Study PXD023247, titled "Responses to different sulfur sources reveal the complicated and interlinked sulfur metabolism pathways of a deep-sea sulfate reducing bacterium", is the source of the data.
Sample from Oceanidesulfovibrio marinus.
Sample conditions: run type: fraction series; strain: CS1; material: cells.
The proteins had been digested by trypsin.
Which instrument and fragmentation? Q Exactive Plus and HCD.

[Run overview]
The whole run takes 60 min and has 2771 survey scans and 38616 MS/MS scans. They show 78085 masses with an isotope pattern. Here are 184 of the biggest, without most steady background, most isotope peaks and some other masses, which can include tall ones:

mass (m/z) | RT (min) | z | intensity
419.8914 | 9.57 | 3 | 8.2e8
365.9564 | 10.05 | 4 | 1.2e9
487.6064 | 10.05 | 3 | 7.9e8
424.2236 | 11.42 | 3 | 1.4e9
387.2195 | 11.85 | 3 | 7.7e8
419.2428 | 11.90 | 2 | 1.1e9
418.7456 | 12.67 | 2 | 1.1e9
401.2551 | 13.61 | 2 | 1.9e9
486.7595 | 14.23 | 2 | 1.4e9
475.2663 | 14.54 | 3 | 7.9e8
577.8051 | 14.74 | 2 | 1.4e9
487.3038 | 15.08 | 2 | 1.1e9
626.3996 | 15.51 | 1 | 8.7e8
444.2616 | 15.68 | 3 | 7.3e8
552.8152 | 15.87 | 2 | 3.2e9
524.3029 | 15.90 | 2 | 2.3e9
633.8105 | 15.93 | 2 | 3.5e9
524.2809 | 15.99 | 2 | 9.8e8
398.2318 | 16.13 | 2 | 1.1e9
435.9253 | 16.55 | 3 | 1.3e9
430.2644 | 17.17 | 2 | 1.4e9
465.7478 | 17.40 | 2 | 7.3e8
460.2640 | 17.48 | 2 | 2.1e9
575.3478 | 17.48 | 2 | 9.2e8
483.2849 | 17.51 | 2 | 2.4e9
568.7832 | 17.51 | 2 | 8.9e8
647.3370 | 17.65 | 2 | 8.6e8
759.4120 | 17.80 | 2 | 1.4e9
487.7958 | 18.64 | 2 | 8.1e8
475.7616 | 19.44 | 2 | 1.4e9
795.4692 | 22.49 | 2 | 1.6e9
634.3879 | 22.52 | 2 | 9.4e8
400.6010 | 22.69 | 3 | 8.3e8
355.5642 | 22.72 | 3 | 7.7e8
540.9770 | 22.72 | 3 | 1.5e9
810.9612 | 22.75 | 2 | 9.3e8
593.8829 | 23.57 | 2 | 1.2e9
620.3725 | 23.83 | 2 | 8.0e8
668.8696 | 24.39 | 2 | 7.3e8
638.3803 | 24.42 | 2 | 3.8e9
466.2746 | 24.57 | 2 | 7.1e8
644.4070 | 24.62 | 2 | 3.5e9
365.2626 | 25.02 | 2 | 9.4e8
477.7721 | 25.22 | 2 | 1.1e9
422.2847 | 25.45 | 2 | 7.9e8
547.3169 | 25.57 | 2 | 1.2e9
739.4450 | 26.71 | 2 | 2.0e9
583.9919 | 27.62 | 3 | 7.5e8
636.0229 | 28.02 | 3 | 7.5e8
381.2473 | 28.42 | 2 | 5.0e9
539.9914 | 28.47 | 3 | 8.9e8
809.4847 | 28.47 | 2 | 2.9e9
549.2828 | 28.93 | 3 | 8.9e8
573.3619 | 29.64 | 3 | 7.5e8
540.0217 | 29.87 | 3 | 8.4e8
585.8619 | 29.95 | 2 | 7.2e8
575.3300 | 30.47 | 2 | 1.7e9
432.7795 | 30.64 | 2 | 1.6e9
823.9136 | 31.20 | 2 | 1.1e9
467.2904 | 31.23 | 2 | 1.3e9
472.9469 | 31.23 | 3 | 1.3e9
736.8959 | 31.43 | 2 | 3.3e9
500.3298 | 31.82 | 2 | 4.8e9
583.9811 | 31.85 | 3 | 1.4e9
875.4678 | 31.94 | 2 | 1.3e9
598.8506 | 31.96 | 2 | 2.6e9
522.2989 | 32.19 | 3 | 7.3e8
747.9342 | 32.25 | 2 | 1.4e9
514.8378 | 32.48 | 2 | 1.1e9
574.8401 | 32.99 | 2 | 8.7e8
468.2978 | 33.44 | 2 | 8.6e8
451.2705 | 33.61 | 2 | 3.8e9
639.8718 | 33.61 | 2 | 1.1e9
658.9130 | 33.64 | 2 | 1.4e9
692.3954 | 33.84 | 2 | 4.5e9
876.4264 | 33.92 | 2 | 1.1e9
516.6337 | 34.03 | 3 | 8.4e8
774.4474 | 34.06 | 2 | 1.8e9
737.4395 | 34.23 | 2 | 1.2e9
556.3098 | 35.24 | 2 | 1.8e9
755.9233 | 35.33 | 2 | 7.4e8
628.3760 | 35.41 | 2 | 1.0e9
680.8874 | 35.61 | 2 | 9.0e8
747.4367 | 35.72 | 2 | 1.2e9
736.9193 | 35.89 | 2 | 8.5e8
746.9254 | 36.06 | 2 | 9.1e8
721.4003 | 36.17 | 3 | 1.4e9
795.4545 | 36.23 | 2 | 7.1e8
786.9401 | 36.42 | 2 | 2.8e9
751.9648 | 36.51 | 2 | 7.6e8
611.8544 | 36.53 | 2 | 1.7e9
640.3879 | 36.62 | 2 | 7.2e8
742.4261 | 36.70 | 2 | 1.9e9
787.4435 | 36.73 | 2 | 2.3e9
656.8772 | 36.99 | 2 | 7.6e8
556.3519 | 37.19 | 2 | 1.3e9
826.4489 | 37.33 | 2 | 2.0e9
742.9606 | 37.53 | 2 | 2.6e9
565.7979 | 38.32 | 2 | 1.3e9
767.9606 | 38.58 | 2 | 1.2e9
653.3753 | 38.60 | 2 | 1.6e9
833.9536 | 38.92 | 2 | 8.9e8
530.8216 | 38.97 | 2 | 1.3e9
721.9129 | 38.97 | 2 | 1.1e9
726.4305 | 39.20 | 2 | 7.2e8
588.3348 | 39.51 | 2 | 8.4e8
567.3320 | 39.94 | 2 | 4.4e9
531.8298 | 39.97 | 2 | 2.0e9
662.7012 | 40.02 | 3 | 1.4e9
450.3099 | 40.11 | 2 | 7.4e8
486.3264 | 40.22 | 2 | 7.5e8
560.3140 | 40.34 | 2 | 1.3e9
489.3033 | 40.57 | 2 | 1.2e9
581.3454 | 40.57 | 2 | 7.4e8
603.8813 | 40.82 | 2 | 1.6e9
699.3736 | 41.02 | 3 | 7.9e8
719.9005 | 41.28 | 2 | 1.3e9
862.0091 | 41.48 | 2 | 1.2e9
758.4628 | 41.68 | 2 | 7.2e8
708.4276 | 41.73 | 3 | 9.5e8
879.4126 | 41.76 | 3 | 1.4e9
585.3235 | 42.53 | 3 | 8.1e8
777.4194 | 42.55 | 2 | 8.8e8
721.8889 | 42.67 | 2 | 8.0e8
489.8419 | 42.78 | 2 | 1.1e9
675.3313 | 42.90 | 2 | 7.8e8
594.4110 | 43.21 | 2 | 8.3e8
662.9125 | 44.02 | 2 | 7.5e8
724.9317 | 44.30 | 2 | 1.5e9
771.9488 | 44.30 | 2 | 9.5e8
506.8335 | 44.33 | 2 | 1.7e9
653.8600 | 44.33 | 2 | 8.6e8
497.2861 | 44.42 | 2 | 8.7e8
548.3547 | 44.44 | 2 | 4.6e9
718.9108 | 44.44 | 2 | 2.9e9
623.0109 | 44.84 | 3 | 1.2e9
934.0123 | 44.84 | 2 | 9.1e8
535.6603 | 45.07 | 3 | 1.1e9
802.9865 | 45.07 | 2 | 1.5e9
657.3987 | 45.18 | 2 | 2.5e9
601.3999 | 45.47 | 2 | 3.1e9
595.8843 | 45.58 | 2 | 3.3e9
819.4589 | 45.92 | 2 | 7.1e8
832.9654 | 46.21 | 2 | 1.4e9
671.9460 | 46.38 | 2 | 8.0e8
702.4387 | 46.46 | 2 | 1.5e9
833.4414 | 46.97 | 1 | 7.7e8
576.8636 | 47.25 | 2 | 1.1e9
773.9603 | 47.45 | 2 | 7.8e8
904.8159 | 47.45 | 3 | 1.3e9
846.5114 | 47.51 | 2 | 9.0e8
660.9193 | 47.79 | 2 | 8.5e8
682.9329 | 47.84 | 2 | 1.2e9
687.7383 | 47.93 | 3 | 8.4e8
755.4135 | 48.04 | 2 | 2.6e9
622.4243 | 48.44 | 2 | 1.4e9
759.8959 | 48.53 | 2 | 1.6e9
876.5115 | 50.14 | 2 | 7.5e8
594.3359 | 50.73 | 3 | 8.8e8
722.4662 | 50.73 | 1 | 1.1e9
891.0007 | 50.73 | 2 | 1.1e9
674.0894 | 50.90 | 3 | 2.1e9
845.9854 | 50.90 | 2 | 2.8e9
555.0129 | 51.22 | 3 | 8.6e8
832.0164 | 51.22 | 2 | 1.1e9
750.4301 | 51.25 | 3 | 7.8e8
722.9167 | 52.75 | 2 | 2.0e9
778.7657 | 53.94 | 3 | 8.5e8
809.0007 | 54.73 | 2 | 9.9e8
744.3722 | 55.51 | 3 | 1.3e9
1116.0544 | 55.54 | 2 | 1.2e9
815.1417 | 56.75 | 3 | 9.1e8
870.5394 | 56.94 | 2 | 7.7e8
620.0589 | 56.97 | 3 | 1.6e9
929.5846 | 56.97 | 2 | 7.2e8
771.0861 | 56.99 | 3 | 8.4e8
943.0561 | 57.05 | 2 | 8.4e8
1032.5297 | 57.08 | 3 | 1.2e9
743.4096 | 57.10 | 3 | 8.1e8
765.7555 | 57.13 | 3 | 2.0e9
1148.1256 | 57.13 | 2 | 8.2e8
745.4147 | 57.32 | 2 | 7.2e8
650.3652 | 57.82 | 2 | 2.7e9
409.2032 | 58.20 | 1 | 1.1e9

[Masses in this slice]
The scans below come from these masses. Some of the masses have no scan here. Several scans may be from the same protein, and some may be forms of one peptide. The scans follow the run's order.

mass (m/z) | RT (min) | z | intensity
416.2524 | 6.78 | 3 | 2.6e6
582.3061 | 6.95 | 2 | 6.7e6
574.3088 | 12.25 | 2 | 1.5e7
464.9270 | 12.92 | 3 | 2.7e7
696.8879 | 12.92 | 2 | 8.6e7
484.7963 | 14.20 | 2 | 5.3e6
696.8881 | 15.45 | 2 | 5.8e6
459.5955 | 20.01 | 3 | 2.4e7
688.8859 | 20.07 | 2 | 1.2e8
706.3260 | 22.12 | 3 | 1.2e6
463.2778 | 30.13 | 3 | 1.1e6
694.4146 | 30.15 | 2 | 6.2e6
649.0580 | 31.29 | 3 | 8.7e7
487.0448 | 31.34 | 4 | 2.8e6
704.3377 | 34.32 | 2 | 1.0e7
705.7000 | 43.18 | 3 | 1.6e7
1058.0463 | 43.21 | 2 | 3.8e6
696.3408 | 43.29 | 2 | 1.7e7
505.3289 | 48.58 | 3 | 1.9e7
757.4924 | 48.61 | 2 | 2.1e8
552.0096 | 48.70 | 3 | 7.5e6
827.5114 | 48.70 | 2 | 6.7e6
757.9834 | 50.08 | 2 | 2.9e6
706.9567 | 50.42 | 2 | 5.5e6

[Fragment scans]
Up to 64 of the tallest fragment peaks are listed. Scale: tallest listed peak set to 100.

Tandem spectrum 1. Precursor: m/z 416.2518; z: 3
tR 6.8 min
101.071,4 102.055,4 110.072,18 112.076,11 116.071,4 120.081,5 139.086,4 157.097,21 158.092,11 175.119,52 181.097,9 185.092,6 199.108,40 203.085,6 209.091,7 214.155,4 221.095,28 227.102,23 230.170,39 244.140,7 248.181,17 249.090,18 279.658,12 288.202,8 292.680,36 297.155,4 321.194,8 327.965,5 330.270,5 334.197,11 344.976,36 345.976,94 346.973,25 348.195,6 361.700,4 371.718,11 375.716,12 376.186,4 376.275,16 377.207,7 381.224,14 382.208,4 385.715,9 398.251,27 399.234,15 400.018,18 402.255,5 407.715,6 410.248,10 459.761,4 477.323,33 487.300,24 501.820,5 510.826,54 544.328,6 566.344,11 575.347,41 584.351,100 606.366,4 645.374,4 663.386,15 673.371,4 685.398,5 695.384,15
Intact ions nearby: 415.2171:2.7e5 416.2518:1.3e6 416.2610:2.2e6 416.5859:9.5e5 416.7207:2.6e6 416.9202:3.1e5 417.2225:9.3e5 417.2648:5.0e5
Peak annotations: nothing assigned
Hits: unknown

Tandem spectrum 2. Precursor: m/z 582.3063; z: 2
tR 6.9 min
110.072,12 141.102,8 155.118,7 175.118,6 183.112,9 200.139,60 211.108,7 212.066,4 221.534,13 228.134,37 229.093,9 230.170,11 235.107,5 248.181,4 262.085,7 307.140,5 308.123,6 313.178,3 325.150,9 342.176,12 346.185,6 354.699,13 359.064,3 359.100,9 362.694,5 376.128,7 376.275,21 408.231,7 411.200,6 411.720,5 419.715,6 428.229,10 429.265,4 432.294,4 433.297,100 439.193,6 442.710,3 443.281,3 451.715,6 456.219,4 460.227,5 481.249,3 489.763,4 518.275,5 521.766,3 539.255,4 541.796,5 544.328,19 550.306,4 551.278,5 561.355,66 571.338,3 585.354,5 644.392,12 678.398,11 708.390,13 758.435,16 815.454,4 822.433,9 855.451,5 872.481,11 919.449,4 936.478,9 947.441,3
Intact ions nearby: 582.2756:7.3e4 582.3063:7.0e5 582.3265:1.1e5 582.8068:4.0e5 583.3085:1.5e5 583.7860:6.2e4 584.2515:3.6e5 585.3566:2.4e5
Peak annotations: 376.275: y1 +K(tmt) | 433.297: y2 +G | 561.355: y3 +Q | 708.390: y4 +M(ox) | 354.699: y4++ | 822.433: y5 +N | 411.720: y5++ | 936.478: y6 +N | 228.134: b2 +NL | 342.176: b3 +N | 456.219: b4 +N | 544.328: y3-NH3 | 644.392: y4-CH4SO | 346.185: y4-NH3++ | 758.435: y5-CH4SO | 872.481: y6-CH4SO | 919.449: y6-NH3 | 460.227: y6-NH3++ | 211.108: b2-NH3 | 325.150: b3-NH3 | 439.193: b4-NH3 | 539.255: b5-CH4SO | 200.139: a2 | 550.306: prec-CH4SO++ | 229.093: internal NN | 262.085: internal NM(ox) | 376.128: internal NNM(ox) | 230.170: whole tag
Hits:
  NLNNM(ox)QGK(tmt), probability 0.99

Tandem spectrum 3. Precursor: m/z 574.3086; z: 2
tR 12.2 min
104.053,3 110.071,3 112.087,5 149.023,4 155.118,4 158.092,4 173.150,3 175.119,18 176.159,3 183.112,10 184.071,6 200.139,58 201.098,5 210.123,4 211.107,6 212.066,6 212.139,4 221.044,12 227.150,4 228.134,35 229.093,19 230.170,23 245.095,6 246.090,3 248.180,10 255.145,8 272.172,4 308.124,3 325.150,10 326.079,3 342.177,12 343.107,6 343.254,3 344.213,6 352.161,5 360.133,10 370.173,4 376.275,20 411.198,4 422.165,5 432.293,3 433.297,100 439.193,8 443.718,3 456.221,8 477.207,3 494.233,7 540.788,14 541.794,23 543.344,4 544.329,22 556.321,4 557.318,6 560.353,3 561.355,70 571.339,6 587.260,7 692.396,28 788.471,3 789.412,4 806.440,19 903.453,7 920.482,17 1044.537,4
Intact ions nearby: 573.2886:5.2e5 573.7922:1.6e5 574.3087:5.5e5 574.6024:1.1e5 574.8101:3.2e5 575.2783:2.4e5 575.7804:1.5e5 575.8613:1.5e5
Compared with scan 2, the neutral mass is about 16.00 Da lighter. Shared peaks include that scan's b2, b3, b4, y1, y2 and y3. Moved by the same mass: scan 2's y4 to 692.396, y5 to 806.440, y6 to 920.482.
Peak annotations: 376.275: y1 +K(tmt) | 433.297: y2 +G | 561.355: y3 +Q | 692.396: y4 +M | 806.440: y5 +N | 920.482: y6 +N | 228.134: b2 +NL | 342.177: b3 +N | 456.221: b4 +N | 587.260: b5 +M | 543.344: y3-H2O | 544.329: y3-NH3 | 789.412: y5-NH3 | 903.453: y6-NH3 | 210.123: b2-H2O | 211.107: b2-NH3 | 325.150: b3-NH3 | 439.193: b4-NH3 | 200.139: a2 | 201.098: internal NN-CO | 229.093: internal NN | 246.090: internal NM | 360.133: internal NNM | 104.053: immonium M | 230.170: whole tag
Hits:
  NLNNMQGK(tmt), probability 0.99

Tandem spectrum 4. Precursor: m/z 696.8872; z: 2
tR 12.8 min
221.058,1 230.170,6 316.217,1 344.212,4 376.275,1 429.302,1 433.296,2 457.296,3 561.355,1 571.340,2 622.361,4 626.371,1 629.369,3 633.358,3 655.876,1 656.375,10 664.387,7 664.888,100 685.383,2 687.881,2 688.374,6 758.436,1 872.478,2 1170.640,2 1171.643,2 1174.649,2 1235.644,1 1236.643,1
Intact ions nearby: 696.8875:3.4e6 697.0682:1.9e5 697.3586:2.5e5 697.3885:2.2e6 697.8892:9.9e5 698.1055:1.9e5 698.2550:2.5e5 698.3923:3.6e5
Against scan 2, this peptide measures about 229.16 Da heavier. The peaks in common include that scan's y1, y2 and y3. Moved by the same mass: scan 2's b2 to 457.296, b3 to 571.340, b4 to 685.383.
Peak annotations: 376.275: y1 +K(tmt) | 433.296: y2 +G | 561.355: y3 +Q | 344.212: b1 +(tmt)-N | 457.296: b2 +L | 571.340: b3 +N | 685.383: b4 +N | 758.436: y5-CH4SO | 872.478: y6-CH4SO | 316.217: a1 | 429.302: a2 | 664.888: prec-CH4SO++ | 687.881: prec-H2O++ | 688.374: prec-NH3++ | 230.170: whole tag
Hits:
  (tmt)-NLNNM(ox)QGK(tmt), probability 0.90

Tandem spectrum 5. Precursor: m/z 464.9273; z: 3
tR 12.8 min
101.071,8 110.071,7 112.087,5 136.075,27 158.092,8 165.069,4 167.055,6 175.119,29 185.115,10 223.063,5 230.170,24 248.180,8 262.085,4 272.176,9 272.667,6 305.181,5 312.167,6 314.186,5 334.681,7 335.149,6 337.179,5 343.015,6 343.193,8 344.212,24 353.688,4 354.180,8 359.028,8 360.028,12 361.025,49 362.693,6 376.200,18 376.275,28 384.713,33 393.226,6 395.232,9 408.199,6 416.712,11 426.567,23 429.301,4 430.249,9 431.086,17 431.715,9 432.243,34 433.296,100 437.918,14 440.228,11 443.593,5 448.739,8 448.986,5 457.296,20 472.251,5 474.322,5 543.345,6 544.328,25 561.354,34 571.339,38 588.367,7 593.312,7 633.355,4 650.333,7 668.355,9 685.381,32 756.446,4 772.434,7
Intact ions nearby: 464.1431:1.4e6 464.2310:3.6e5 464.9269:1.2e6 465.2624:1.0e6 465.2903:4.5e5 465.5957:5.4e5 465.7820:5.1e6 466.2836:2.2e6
Same neutral mass as scan 4, in a different charge state and at about the same time. Recurring here: scan 4's b1, b2, b3, b4, y1, y2 and y3.
Peak annotations: 376.275: y1 +K(tmt) | 433.296: y2 +G | 561.354: y3 +Q | 344.212: b1 +(tmt)-N | 457.296: b2 +L | 571.339: b3 +N | 685.381: b4 +N | 544.328: y3-NH3 | 272.667: y3-NH3++ | 668.355: b4-NH3 | 429.301: a2 | 543.345: a3 | 443.593: prec-CH4SO+++ | 101.071: immonium Q | 230.170: whole tag
Hits:
  (tmt)-NLNNM(ox)QGK(tmt), probability 0.99

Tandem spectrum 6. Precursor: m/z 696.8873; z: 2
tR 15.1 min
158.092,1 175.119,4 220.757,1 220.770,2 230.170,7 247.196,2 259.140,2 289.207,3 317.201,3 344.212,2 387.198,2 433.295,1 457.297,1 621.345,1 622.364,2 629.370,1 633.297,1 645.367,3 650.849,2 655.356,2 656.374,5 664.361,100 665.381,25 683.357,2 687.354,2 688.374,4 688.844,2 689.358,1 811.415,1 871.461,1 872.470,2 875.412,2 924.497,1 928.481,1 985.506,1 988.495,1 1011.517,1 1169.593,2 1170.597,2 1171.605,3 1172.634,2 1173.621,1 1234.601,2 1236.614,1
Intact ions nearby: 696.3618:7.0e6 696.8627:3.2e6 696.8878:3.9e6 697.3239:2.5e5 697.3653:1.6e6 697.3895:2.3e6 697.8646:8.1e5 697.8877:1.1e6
Same neutral mass as scan 5, in a different charge state, but 2 min later. Recurring here: that scan's b1, b2 and y2.
Peak annotations: 433.295: y2 +GK(tmt) | 344.212: b1 +(tmt)-N | 457.297: b2 +L | 688.374: prec-NH3++ | 230.170: whole tag
Hits:
  (tmt)-NLNNM(ox)QGK(tmt), probability 0.90
Another precursor seems to contribute: (tmt)-SM(ox)GPEGAIQTR (2+, m/z 696.36): 175.119: y1 | 645.367: y6 | 871.461: y8 | 875.412: b7 | 928.481: y9 | 988.495: b8

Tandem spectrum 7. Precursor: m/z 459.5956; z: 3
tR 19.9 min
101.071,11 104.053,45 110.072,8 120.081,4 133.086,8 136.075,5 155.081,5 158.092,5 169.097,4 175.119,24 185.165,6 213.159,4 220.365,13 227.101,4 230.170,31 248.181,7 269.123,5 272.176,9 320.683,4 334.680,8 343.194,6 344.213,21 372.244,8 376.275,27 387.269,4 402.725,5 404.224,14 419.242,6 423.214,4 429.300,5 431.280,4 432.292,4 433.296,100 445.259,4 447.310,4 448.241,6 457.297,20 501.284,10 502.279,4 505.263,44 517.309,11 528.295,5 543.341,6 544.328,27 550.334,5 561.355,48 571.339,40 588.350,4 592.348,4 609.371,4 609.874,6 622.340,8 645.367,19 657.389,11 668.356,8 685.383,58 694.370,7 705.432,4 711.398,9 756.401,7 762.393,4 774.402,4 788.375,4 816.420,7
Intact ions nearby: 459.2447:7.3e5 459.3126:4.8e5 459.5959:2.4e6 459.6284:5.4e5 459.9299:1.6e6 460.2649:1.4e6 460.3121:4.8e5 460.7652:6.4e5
Relative to scan 3, the neutral mass is about 229.16 Da heavier. Recurring here: scan 3's y1, y2 and y3. Shifted by that mass: that scan's b2 to 457.297, b3 to 571.339, b4 to 685.383, b5 to 816.420.
Peak annotations: 376.275: y1 +K(tmt) | 433.296: y2 +G | 561.355: y3 +Q | 344.213: b1 +(tmt)-N | 457.297: b2 +L | 571.339: b3 +N | 685.383: b4 +N | 816.420: b5 +M | 544.328: y3-NH3 | 668.356: b4-NH3 | 429.300: a2 | 543.341: a3 | 657.389: a4 | 101.071: immonium Q | 104.053: immonium M | 230.170: whole tag
Hits:
  (tmt)-NLNNMQGK(tmt), probability 0.99
Another precursor seems to contribute: (tmt)-SMGPEGAIQTR (3+, m/z 459.25): 175.119: y1 | 404.224: y3 | 448.241: b2 | 505.263: b3 | 517.309: y4 | 588.350: y5 | 645.367: y6 | 788.375: b6

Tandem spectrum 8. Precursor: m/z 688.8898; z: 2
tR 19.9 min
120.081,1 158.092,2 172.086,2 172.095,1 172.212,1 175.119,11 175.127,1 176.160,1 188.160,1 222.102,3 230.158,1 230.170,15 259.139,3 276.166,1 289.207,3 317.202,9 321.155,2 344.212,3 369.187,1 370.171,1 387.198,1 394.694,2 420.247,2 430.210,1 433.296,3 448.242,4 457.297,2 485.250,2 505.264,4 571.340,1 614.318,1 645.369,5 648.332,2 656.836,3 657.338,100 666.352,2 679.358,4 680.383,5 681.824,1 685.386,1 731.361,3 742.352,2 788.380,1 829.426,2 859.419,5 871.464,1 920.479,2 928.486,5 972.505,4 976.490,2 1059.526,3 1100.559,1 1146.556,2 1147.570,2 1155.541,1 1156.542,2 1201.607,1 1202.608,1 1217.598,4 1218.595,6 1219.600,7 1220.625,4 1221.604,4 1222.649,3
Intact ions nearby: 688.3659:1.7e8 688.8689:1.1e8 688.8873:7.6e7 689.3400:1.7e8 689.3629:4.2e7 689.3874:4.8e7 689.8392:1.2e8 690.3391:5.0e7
The same neutral mass as scan 7, in a different charge state and at about the same time. Recurring here: scan 7's b1, b2, b3, b4 and y2.
Peak annotations: 433.296: y2 +GK(tmt) | 920.479: y6 | 344.212: b1 +(tmt)-N | 457.297: b2 +L | 571.340: b3 +N | 685.386: b4 +N | 680.383: prec-NH3++ | 230.170: whole tag
Hits:
  (tmt)-NLNNMQGK(tmt), probability 0.90
Another precursor seems to contribute: (tmt)-SMGPEGAIQTR (2+, m/z 688.36): 175.119: y1 | 276.166: y2 | 448.242: b2 | 505.264: b3 | 645.369: y6 | 731.361: b5 | 788.380: b6 | 859.419: b7 | 871.464: y8 | 928.486: y9 | 972.505: b8 | 1059.526: y10 | 1100.559: b9 | 1201.607: b10

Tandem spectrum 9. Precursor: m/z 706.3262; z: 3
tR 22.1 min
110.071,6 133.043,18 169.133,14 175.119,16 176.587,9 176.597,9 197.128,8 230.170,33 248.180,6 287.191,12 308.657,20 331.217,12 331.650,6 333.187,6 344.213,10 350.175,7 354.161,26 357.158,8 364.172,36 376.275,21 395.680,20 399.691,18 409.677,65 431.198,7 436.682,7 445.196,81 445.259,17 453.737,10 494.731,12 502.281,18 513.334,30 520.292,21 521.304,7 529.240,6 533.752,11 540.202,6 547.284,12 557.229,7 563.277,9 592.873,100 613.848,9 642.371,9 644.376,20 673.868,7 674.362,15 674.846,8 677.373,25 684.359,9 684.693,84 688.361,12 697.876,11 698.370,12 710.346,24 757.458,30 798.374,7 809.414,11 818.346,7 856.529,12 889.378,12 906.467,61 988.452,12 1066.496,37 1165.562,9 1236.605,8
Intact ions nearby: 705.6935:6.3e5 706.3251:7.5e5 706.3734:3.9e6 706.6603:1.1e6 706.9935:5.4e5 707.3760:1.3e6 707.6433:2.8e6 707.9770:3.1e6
Peak annotations: nothing assigned
Hits: no peptide assigned

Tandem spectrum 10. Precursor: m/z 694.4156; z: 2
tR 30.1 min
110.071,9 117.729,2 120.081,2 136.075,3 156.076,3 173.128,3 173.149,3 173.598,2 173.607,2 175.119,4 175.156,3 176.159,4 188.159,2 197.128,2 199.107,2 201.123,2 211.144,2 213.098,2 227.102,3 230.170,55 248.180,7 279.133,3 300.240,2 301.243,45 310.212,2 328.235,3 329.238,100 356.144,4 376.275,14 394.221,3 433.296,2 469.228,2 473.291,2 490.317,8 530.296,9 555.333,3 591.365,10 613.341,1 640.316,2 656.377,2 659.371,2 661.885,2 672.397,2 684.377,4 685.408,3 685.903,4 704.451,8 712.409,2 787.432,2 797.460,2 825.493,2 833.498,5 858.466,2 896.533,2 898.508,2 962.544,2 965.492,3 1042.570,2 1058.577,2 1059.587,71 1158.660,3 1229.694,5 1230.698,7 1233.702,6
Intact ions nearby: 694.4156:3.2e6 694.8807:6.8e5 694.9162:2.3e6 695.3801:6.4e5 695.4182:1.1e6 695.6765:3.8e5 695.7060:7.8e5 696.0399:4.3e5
Peak annotations: 376.275: y1 +K(tmt) | 490.317: y2 +N | 591.365: y3 +T | 704.451: y4 +L | 833.498: y5 +E | 1059.587: y7 +PE | 530.296: y7++ | 329.238: b1 +(tmt)-V | 555.333: b3 +PE | 684.377: b4 +E | 797.460: b5 +L | 898.508: b6 +T | 473.291: y2-NH3 | 1042.570: y7-NH3 | 301.243: a1 | 656.377: a4 | 685.408: prec-H2O++ | 685.903: prec-NH3++ | 199.107: internal PE-CO | 227.102: internal PE | 356.144: internal PEE | 469.228: internal PEEL | 230.170: whole tag
Hits:
  (tmt)-VPEELTNK(tmt), probability 0.99

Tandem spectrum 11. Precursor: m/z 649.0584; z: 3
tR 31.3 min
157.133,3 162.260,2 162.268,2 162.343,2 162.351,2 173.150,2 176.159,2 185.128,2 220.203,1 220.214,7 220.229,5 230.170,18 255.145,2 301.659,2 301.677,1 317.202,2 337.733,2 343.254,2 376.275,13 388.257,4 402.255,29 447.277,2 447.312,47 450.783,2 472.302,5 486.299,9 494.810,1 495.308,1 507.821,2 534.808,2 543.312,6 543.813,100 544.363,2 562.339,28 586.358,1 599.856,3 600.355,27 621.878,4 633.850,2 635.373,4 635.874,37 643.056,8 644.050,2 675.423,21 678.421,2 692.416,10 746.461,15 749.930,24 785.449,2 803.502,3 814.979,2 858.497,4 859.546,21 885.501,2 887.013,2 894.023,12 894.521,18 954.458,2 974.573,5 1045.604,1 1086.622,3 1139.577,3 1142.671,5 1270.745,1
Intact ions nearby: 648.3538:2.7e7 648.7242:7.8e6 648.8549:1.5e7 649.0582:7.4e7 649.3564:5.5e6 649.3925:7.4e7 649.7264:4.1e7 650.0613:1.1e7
Peak annotations: 376.275: y1 +K(tmt) | 447.312: y2 +A | 562.339: y3 +D | 675.423: y4 +L | 746.461: y5 +A | 859.546: y6 +L | 974.573: y7 +D | 1045.604: y8 +A | 1142.671: y9 +P | 814.979: y11++ +K(tmt)E | 317.202: b1 +(tmt)-S | 337.733: b2++ +K(tmt) | 803.502: b3 +E | 402.255: b3++ | 450.783: b4++ +P | 486.299: b5++ +A | 1086.622: b6 +D | 543.813: b6++ | 600.355: b7++ +L | 1270.745: b8 +A | 635.874: b8++ | 692.416: b9++ +L | 749.930: b10++ +D | 785.449: b11++ +A | 534.808: b6-H2O++ | 643.056: prec-H2O+++ | 157.133: internal LA-CO | 185.128: internal LA | 230.170: whole tag
Hits:
  (tmt)-SK(tmt)EPADLALDAK(tmt), probability 0.99

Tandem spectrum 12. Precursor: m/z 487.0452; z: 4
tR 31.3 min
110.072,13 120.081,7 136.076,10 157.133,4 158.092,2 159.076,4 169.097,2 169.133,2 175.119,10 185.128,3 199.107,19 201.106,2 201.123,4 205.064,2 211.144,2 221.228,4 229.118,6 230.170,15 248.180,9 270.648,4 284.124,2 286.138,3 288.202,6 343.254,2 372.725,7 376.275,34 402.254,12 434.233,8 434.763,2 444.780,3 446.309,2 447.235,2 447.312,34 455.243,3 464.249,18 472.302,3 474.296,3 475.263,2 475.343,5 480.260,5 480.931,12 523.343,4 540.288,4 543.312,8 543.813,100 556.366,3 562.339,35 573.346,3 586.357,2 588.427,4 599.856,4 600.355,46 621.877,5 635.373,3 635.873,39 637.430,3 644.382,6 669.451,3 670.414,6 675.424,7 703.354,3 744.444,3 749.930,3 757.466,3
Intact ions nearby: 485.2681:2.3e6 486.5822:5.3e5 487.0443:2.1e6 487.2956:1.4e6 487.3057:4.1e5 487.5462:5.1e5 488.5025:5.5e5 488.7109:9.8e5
Same neutral mass as scan 11, at another charge and at about the same time. The peaks in common include scan 11's b6++, b7++, b8++, b10++, y1, y2, y3 and y4.
Peak annotations: 376.275: y1 +K(tmt) | 447.312: y2 +A | 562.339: y3 +D | 675.424: y4 +L | 402.254: b3++ +(tmt)-SK(tmt)E | 543.813: b6++ +PAD | 600.355: b7++ +L | 635.873: b8++ +A | 749.930: b10++ +LD | 157.133: internal LA-CO | 169.097: internal PA | 185.128: internal LA | 201.123: internal DL-CO | 229.118: internal DL | 284.124: internal PAD | 230.170: whole tag
Hits:
  (tmt)-SK(tmt)EPADLALDAK(tmt), probability 0.99

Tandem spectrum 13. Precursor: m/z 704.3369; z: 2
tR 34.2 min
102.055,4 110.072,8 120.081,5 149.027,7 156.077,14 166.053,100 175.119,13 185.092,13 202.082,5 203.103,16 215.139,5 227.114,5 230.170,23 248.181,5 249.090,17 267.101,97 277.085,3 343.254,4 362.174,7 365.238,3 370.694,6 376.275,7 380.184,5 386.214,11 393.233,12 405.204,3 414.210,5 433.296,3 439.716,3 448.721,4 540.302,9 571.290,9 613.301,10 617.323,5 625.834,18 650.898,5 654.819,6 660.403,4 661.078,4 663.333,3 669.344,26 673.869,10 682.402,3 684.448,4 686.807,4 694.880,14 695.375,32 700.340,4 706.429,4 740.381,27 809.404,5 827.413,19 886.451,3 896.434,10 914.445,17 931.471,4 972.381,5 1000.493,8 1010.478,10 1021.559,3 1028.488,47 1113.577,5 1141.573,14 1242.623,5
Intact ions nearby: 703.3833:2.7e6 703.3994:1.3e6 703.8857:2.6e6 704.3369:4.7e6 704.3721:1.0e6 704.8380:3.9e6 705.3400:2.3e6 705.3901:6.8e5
Peak annotations: 166.053: y1 +M(ox) | 267.101: y2 +T | 380.184: y3 +L | 393.233: b1 +(tmt)-Y | 540.302: b2 +F | 669.344: b3 +E | 740.381: b4 +A | 827.413: b5 +S | 914.445: b6 +S | 1028.488: b7 +N | 1141.573: b8 +L | 1242.623: b9 +T | 203.103: y2-CH4SO | 249.090: y2-H2O | 362.174: y3-H2O | 809.404: b5-H2O | 896.434: b6-H2O | 1010.478: b7-H2O | 365.238: a1 | 886.451: a6 | 1000.493: a7 | 1113.577: a8 | 202.082: internal SN | 215.139: internal LT | 102.055: immonium E | 120.081: immonium F | 230.170: whole tag
Hits:
  (tmt)-YFEASSNLTM(ox), probability 0.99

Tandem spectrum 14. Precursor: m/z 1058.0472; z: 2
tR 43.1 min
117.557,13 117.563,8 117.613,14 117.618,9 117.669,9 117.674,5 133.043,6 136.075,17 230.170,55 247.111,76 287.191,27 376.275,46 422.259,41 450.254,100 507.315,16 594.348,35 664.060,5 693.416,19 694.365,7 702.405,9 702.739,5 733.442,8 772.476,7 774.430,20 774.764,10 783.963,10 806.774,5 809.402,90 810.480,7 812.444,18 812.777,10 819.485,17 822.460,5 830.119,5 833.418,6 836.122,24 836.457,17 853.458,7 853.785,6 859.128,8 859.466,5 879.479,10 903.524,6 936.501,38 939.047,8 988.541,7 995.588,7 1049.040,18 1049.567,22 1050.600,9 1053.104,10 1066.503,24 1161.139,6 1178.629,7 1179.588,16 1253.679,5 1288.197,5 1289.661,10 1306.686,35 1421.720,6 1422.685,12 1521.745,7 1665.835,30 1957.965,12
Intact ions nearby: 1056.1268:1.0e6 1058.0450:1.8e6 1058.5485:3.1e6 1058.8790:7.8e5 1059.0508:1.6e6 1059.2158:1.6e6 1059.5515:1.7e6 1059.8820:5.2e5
Peak annotations: 376.275: y1 +K(tmt) | 507.315: y2 +M | 594.348: y3 +S | 693.416: y4 +V | 822.460: y5 +E | 879.479: y6 +G | 936.501: y7 +G | 1178.629: y9 +EI | 1306.686: y10 +Q | 1421.720: y11 +D | 1665.835: y13 +PF | 833.418: y13++ | 287.191: b1 +(tmt)-G | 450.254: b2 +Y | 809.402: b5 +PFD | 1066.503: b7 +QE | 1179.588: b8 +I | 1422.685: b11 +GGE | 1521.745: b12 +V | 1289.661: y10-NH3 | 422.259: a2 | 1049.040: prec-H2O++ | 136.075: immonium Y | 230.170: whole tag
Hits:
  (tmt)-GYPFDQEIGGEVSMK(tmt), probability 0.99

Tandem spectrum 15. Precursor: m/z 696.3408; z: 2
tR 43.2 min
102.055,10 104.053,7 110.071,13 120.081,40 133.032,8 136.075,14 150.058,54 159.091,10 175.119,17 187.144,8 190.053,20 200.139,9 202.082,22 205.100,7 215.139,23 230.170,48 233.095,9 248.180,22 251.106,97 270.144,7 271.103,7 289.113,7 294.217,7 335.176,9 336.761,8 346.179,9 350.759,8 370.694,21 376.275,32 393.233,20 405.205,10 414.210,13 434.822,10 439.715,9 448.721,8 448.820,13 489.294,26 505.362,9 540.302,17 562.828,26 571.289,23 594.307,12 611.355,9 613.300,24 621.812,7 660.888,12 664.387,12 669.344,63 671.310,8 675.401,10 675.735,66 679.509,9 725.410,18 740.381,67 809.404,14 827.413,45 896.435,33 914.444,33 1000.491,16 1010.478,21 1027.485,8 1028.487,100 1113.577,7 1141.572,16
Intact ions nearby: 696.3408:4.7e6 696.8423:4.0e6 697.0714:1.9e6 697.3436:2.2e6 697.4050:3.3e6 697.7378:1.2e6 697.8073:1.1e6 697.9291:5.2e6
Against scan 13, the neutral mass is about 15.99 Da lighter. Shared peaks include scan 13's b1, b2, b3, b4, b5, b6, b7 and b8. Shifted by that mass: scan 13's y1 to 150.058, y2 to 251.106.
Peak annotations: 150.058: y1 +M | 251.106: y2 +T | 393.233: b1 +(tmt)-Y | 540.302: b2 +F | 669.344: b3 +E | 740.381: b4 +A | 827.413: b5 +S | 914.444: b6 +S | 1028.487: b7 +N | 1141.572: b8 +L | 233.095: y2-H2O | 346.179: y3-H2O | 809.404: b5-H2O | 896.435: b6-H2O | 1010.478: b7-H2O | 1000.491: a7 | 1113.577: a8 | 187.144: internal LT-CO | 202.082: internal SN | 215.139: internal LT | 271.103: internal SSN-H2O | 289.113: internal SSN | 102.055: immonium E | 104.053: immonium M | 120.081: immonium F | 136.075: immonium Y | 230.170: whole tag
Hits:
  (tmt)-YFEASSNLTM, probability 0.99

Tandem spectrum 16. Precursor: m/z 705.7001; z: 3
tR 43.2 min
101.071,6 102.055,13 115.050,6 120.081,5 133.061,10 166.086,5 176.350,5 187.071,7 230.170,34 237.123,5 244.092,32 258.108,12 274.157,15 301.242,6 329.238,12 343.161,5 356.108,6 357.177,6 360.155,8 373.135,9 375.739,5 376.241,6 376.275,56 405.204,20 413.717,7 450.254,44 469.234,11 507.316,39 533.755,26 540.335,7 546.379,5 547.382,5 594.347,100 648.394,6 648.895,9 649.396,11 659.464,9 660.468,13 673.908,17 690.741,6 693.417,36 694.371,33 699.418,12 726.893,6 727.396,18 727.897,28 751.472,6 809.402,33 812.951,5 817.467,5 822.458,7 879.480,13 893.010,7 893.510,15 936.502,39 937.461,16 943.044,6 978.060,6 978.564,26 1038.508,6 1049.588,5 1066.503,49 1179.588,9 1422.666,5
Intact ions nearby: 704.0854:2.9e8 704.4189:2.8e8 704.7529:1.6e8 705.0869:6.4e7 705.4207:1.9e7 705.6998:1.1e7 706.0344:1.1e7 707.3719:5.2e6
Same neutral mass as scan 14, at another charge and at about the same time. Recurring here: that scan's b11, y1, y2, y3, y4, y5, y6 and y7.
Peak annotations: 376.275: y1 +K(tmt) | 507.316: y2 +M | 594.347: y3 +S | 693.417: y4 +V | 822.458: y5 +E | 879.480: y6 +G | 936.502: y7 +G | 1049.588: y8 +I | 450.254: b2 +(tmt)-GY | 694.371: b4 +PF | 809.402: b5 +D | 937.461: b6 +Q | 1066.503: b7 +E | 1179.588: b8 +I | 1422.666: b11 +GGE | 1038.508: a7 | 115.050: internal GG | 187.071: internal GE | 244.092: internal DQ | 258.108: internal QE | 343.161: internal GGEV | 357.177: internal EIGG | 360.155: internal PFD | 373.135: internal DQE | 101.071: immonium Q | 102.055: immonium E | 120.081: immonium F | 230.170: whole tag
Hits:
  (tmt)-GYPFDQEIGGEVSMK(tmt), probability 0.99

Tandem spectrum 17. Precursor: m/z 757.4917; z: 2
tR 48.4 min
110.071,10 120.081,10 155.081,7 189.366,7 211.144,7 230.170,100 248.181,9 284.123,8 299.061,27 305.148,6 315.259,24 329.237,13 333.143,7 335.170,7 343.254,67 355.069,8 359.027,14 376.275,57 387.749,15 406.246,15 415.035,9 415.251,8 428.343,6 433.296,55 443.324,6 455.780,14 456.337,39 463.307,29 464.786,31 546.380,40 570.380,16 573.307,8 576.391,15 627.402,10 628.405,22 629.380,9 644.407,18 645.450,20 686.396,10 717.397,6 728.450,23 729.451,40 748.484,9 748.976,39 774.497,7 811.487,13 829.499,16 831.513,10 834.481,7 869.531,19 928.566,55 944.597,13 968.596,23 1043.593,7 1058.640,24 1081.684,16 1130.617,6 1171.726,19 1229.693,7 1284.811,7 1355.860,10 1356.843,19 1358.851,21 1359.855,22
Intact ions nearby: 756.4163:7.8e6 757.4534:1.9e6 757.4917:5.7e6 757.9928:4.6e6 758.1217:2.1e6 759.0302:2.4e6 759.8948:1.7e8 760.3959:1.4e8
Peak annotations: 376.275: y1 +K(tmt) | 433.296: y2 +G | 546.380: y3 +L | 645.450: y4 +V | 944.597: y7 +GEL | 1058.640: y8 +N | 1171.726: y9 +I | 343.254: b1 +(tmt)-L | 456.337: b2 +I | 570.380: b3 +N | 627.402: b4 +G | 869.531: b6 +EL | 968.596: b7 +V | 1081.684: b8 +L | 315.259: a1 | 428.343: a2 | 748.484: prec-H2O++ | 748.976: prec-NH3++ | 230.170: whole tag
Hits:
  (tmt)-LINGELVLGK(tmt), probability 0.99

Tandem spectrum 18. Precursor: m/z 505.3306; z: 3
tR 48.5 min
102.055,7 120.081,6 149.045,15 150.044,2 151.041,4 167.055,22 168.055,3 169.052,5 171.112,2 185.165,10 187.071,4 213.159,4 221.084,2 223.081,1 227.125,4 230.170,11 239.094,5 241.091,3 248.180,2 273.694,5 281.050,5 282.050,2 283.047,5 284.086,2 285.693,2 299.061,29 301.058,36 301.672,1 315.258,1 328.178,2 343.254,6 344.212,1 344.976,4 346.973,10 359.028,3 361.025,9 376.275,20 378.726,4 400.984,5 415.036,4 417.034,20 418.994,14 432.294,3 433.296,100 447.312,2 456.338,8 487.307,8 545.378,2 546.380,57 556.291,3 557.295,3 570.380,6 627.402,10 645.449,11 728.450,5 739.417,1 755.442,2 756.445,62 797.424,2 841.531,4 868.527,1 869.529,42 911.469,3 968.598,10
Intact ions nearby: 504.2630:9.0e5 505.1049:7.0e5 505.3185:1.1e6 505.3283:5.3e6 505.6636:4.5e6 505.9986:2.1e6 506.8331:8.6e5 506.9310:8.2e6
Same neutral mass as scan 17, at another charge and at about the same time. Recurring here: that scan's b3, b4, b6, b7, y1, y2, y3 and y4.
Peak annotations: 376.275: y1 +K(tmt) | 433.296: y2 +G | 546.380: y3 +L | 273.694: y3++ | 645.449: y4 +V | 343.254: b1 +(tmt)-L | 456.338: b2 +I | 570.380: b3 +N | 627.402: b4 +G | 756.445: b5 +E | 869.529: b6 +L | 968.598: b7 +V | 739.417: b5-NH3 | 315.258: a1 | 728.450: a5 | 841.531: a6 | 171.112: internal LG | 185.165: internal LV-CO | 187.071: internal GE | 213.159: internal LV | 102.055: immonium E | 230.170: whole tag
Hits:
  (tmt)-LINGELVLGK(tmt), probability 0.99

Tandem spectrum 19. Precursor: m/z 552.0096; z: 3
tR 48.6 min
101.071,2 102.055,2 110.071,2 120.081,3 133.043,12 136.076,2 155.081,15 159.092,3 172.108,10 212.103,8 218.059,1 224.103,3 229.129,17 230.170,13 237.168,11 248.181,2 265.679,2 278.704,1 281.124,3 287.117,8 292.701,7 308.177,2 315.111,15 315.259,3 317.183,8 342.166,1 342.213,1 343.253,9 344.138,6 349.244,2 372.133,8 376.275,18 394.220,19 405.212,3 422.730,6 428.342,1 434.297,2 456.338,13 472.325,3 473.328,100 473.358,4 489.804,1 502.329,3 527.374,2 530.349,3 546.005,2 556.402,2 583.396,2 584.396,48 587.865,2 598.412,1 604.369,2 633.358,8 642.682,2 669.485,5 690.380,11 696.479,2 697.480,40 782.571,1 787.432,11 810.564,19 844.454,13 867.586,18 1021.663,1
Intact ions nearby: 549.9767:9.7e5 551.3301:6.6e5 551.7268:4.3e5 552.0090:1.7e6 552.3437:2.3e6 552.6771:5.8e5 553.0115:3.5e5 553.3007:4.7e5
Peak annotations: 376.275: y1 +K(tmt) | 473.328: y2 +P | 237.168: y2++ | 633.358: y3 +C(cam) | 317.183: y3++ | 690.380: y4 +G | 787.432: y5 +P | 394.220: y5++ | 844.454: y6 +G | 422.730: y6++ | 343.253: b1 +(tmt)-L | 456.338: b2 +I | 584.396: b3 +Q | 697.480: b4 +I | 810.564: b5 +L | 867.586: b6 +G | 1021.663: b8 +PG | 315.259: a1 | 428.342: a2 | 556.402: a3 | 669.485: a4 | 782.571: a5 | 546.005: prec-H2O+++ | 155.081: internal GP | 212.103: internal GPG | 218.059: internal GC(cam) | 315.111: internal PGC(cam) | 372.133: internal GPGC(cam) | 101.071: immonium Q | 133.043: immonium C(cam) | 230.170: whole tag
Hits:
  (tmt)-LIQILGPGC(cam)PK(tmt), probability 0.99

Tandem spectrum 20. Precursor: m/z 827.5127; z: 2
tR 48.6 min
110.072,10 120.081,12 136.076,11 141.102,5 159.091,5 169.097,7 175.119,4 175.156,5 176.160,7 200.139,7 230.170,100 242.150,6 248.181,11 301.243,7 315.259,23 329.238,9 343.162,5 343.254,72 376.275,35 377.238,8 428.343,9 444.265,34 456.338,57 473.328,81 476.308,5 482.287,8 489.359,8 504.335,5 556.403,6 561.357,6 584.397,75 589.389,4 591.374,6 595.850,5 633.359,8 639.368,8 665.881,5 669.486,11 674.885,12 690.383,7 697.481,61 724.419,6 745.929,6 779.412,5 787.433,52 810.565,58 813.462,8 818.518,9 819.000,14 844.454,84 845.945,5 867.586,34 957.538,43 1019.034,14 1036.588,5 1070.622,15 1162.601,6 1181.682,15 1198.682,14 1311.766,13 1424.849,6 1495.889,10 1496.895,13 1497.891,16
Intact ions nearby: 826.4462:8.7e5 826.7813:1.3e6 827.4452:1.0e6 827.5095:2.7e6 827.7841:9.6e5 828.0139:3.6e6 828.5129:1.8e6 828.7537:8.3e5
The same neutral mass as scan 19, at another charge and at about the same time. Recurring here: scan 19's b5, b6, y1, y2, y3, y4, y5 and y6.
Peak annotations: 376.275: y1 +K(tmt) | 473.328: y2 +P | 633.359: y3 +C(cam) | 690.383: y4 +G | 787.433: y5 +P | 844.454: y6 +G | 957.538: y7 +L | 1070.622: y8 +I | 1198.682: y9 +Q | 1311.766: y10 +I | 343.254: b1 +(tmt)-L | 456.338: b2 +I | 584.397: b3 +Q | 697.481: b4 +I | 810.565: b5 +L | 867.586: b6 +G | 1181.682: b9 +PGC(cam) | 315.259: a1 | 428.343: a2 | 556.403: a3 | 669.486: a4 | 819.000: prec-NH3++ | 242.150: internal IQ | 230.170: whole tag
Hits:
  (tmt)-LIQILGPGC(cam)PK(tmt), probability 0.99

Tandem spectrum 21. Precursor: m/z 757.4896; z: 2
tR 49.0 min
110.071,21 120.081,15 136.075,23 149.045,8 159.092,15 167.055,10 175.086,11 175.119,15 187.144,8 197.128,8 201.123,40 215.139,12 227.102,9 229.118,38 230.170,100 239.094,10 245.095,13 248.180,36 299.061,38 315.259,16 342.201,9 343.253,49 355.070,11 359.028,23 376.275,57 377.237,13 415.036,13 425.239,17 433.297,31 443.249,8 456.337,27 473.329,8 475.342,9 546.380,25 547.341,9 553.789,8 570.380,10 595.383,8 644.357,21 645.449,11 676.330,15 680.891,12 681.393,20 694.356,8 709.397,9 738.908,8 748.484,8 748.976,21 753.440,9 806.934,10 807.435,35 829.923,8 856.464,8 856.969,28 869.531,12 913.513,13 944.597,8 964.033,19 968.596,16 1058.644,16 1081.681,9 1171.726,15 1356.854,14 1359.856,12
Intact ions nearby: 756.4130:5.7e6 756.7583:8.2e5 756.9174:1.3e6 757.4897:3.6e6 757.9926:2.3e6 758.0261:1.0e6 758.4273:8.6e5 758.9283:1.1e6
Same precursor as scan 17. The peaks in common include that scan's b8, y1, y2, y3, y4, y7, y8 and y9.
Peak annotations: 376.275: y1 +K(tmt) | 433.297: y2 +G | 546.380: y3 +L | 645.449: y4 +V | 944.597: y7 +GEL | 1058.644: y8 +N | 1171.726: y9 +I | 343.253: b1 +(tmt)-L | 456.337: b2 +I | 570.380: b3 +N | 869.531: b6 +GEL | 968.596: b7 +V | 1081.681: b8 +L | 315.259: a1 | 748.484: prec-H2O++ | 748.976: prec-NH3++ | 342.201: internal ELV | 230.170: whole tag
Hits:
  (tmt)-LINGELVLGK(tmt), probability 0.99

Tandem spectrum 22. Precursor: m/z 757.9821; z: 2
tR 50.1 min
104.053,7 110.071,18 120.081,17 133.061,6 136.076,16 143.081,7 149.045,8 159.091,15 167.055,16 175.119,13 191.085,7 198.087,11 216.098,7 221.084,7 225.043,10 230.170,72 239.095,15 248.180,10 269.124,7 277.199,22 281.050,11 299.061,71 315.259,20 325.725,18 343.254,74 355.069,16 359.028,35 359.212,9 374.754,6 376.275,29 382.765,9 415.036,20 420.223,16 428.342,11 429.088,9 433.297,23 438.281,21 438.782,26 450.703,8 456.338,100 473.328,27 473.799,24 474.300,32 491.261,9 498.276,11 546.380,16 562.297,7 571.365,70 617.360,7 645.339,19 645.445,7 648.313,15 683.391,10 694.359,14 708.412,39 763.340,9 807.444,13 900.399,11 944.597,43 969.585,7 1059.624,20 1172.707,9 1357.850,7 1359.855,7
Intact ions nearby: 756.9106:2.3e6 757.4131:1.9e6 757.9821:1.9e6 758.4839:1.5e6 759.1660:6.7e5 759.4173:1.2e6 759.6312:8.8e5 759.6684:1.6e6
Relative to scan 18, the neutral mass is about 0.98 Da heavier. Shared peaks include that scan's b1, b2, y1, y2, y3 and y4. Shifted by that mass: that scan's b3 to 571.365, b7 to 969.585.
Peak annotations: 376.275: y1 +K(tmt) | 433.297: y2 +G | 546.380: y3 +L | 645.445: y4 +V | 944.597: y7 +GEL | 1059.624: y8 +N(deam) | 1172.707: y9 +I | 343.254: b1 +(tmt)-L | 456.338: b2 +I | 571.365: b3 +N(deam) | 969.585: b7 | 315.259: a1 | 428.342: a2 | 230.170: whole tag
Hits:
  (tmt)-LIN(deam)GELVLGK(tmt), probability 0.99

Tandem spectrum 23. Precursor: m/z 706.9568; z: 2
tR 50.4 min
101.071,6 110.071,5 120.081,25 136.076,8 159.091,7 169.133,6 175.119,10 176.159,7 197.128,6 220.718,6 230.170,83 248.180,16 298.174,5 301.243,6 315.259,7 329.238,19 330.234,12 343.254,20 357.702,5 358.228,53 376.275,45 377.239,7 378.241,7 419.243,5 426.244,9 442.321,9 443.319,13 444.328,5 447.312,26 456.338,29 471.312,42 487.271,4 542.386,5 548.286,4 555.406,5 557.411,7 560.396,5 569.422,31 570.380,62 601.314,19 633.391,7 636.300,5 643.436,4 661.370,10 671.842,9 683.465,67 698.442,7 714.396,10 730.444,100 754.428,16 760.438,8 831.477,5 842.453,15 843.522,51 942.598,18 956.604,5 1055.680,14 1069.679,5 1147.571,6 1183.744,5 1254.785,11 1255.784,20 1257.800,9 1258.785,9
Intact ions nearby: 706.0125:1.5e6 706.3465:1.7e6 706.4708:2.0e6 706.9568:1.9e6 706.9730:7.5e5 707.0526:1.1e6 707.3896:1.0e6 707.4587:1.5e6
Peak annotations: 376.275: y1 +K(tmt) | 447.312: y2 +A | 633.391: y3 +W | 730.444: y4 +P | 843.522: y5 +L | 942.598: y6 +V | 1055.680: y7 +I | 358.228: b1 +(tmt)-Q | 471.312: b2 +I | 570.380: b3 +V | 683.465: b4 +L | 330.234: a1 | 443.319: a2 | 542.386: a3 | 698.442: prec-NH3++ | 101.071: immonium Q | 159.091: immonium W | 230.170: whole tag
Hits:
  (tmt)-QIVLPWAK(tmt), probability 0.99

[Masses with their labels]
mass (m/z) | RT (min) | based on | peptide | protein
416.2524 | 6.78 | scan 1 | unassigned | -
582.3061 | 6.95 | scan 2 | NLNNM(ox)QGK(tmt) | Uncharacterized protein (A0A6P1ZN31)
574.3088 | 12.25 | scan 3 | NLNNMQGK(tmt) | Uncharacterized protein (A0A6P1ZN31)
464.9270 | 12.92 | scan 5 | (tmt)-NLNNM(ox)QGK(tmt) | Uncharacterized protein (A0A6P1ZN31)
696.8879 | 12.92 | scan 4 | (tmt)-NLNNM(ox)QGK(tmt) | Uncharacterized protein (A0A6P1ZN31)
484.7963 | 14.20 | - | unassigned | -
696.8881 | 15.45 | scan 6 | (tmt)-NLNNM(ox)QGK(tmt) | Uncharacterized protein (A0A6P1ZN31)
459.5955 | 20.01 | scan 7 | (tmt)-NLNNMQGK(tmt) | Uncharacterized protein (A0A6P1ZN31)
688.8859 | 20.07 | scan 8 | (tmt)-NLNNMQGK(tmt) | Uncharacterized protein (A0A6P1ZN31)
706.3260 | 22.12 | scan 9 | unassigned | -
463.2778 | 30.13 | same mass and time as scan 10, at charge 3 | (tmt)-VPEELTNK(tmt) | Uncharacterized protein (A0A6P1ZN31)
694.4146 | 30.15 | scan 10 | (tmt)-VPEELTNK(tmt) | Uncharacterized protein (A0A6P1ZN31)
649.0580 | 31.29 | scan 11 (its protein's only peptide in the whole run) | (tmt)-SK(tmt)EPADLALDAK(tmt) | PTS sugar transporter subunit IIA (A0A6P1ZCG2) (rests on one peptide)
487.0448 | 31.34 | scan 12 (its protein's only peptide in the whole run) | (tmt)-SK(tmt)EPADLALDAK(tmt) | PTS sugar transporter subunit IIA (A0A6P1ZCG2) (rests on one peptide)
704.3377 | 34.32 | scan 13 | (tmt)-YFEASSNLTM(ox) | Uncharacterized protein (A0A6P1ZN31)
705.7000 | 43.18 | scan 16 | (tmt)-GYPFDQEIGGEVSMK(tmt) | Uncharacterized protein (A0A6P1ZN31)
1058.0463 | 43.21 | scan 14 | (tmt)-GYPFDQEIGGEVSMK(tmt) | Uncharacterized protein (A0A6P1ZN31)
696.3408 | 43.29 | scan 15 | (tmt)-YFEASSNLTM | Uncharacterized protein (A0A6P1ZN31)
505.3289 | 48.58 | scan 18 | (tmt)-LINGELVLGK(tmt) | Uncharacterized protein (A0A6P1ZN31)
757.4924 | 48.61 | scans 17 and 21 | (tmt)-LINGELVLGK(tmt) | Uncharacterized protein (A0A6P1ZN31)
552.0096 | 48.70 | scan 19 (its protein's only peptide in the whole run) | (tmt)-LIQILGPGC(cam)PK(tmt) | Thioredoxin family protein (A0A6P1ZIC9) (rests on one peptide)
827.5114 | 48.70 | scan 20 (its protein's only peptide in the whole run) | (tmt)-LIQILGPGC(cam)PK(tmt) | Thioredoxin family protein (A0A6P1ZIC9) (rests on one peptide)
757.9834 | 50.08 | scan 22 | (tmt)-LIN(deam)GELVLGK(tmt) | Uncharacterized protein (A0A6P1ZN31)
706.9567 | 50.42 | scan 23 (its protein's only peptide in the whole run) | (tmt)-QIVLPWAK(tmt) | FtsX-like permease family protein (A0ABX6NA96) (rests on one peptide)

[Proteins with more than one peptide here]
- Scans 2, 3, 4, 5, 6, 7, 8, 10, 13, 14, 15, 16, 17, 18, 21 and 22: 5 peptides of Uncharacterized protein (DQK91_02230, A0A6P1ZN31). These scans cover residues 10-19, 50-64, 73-90 and 98-105 of its 118 residues.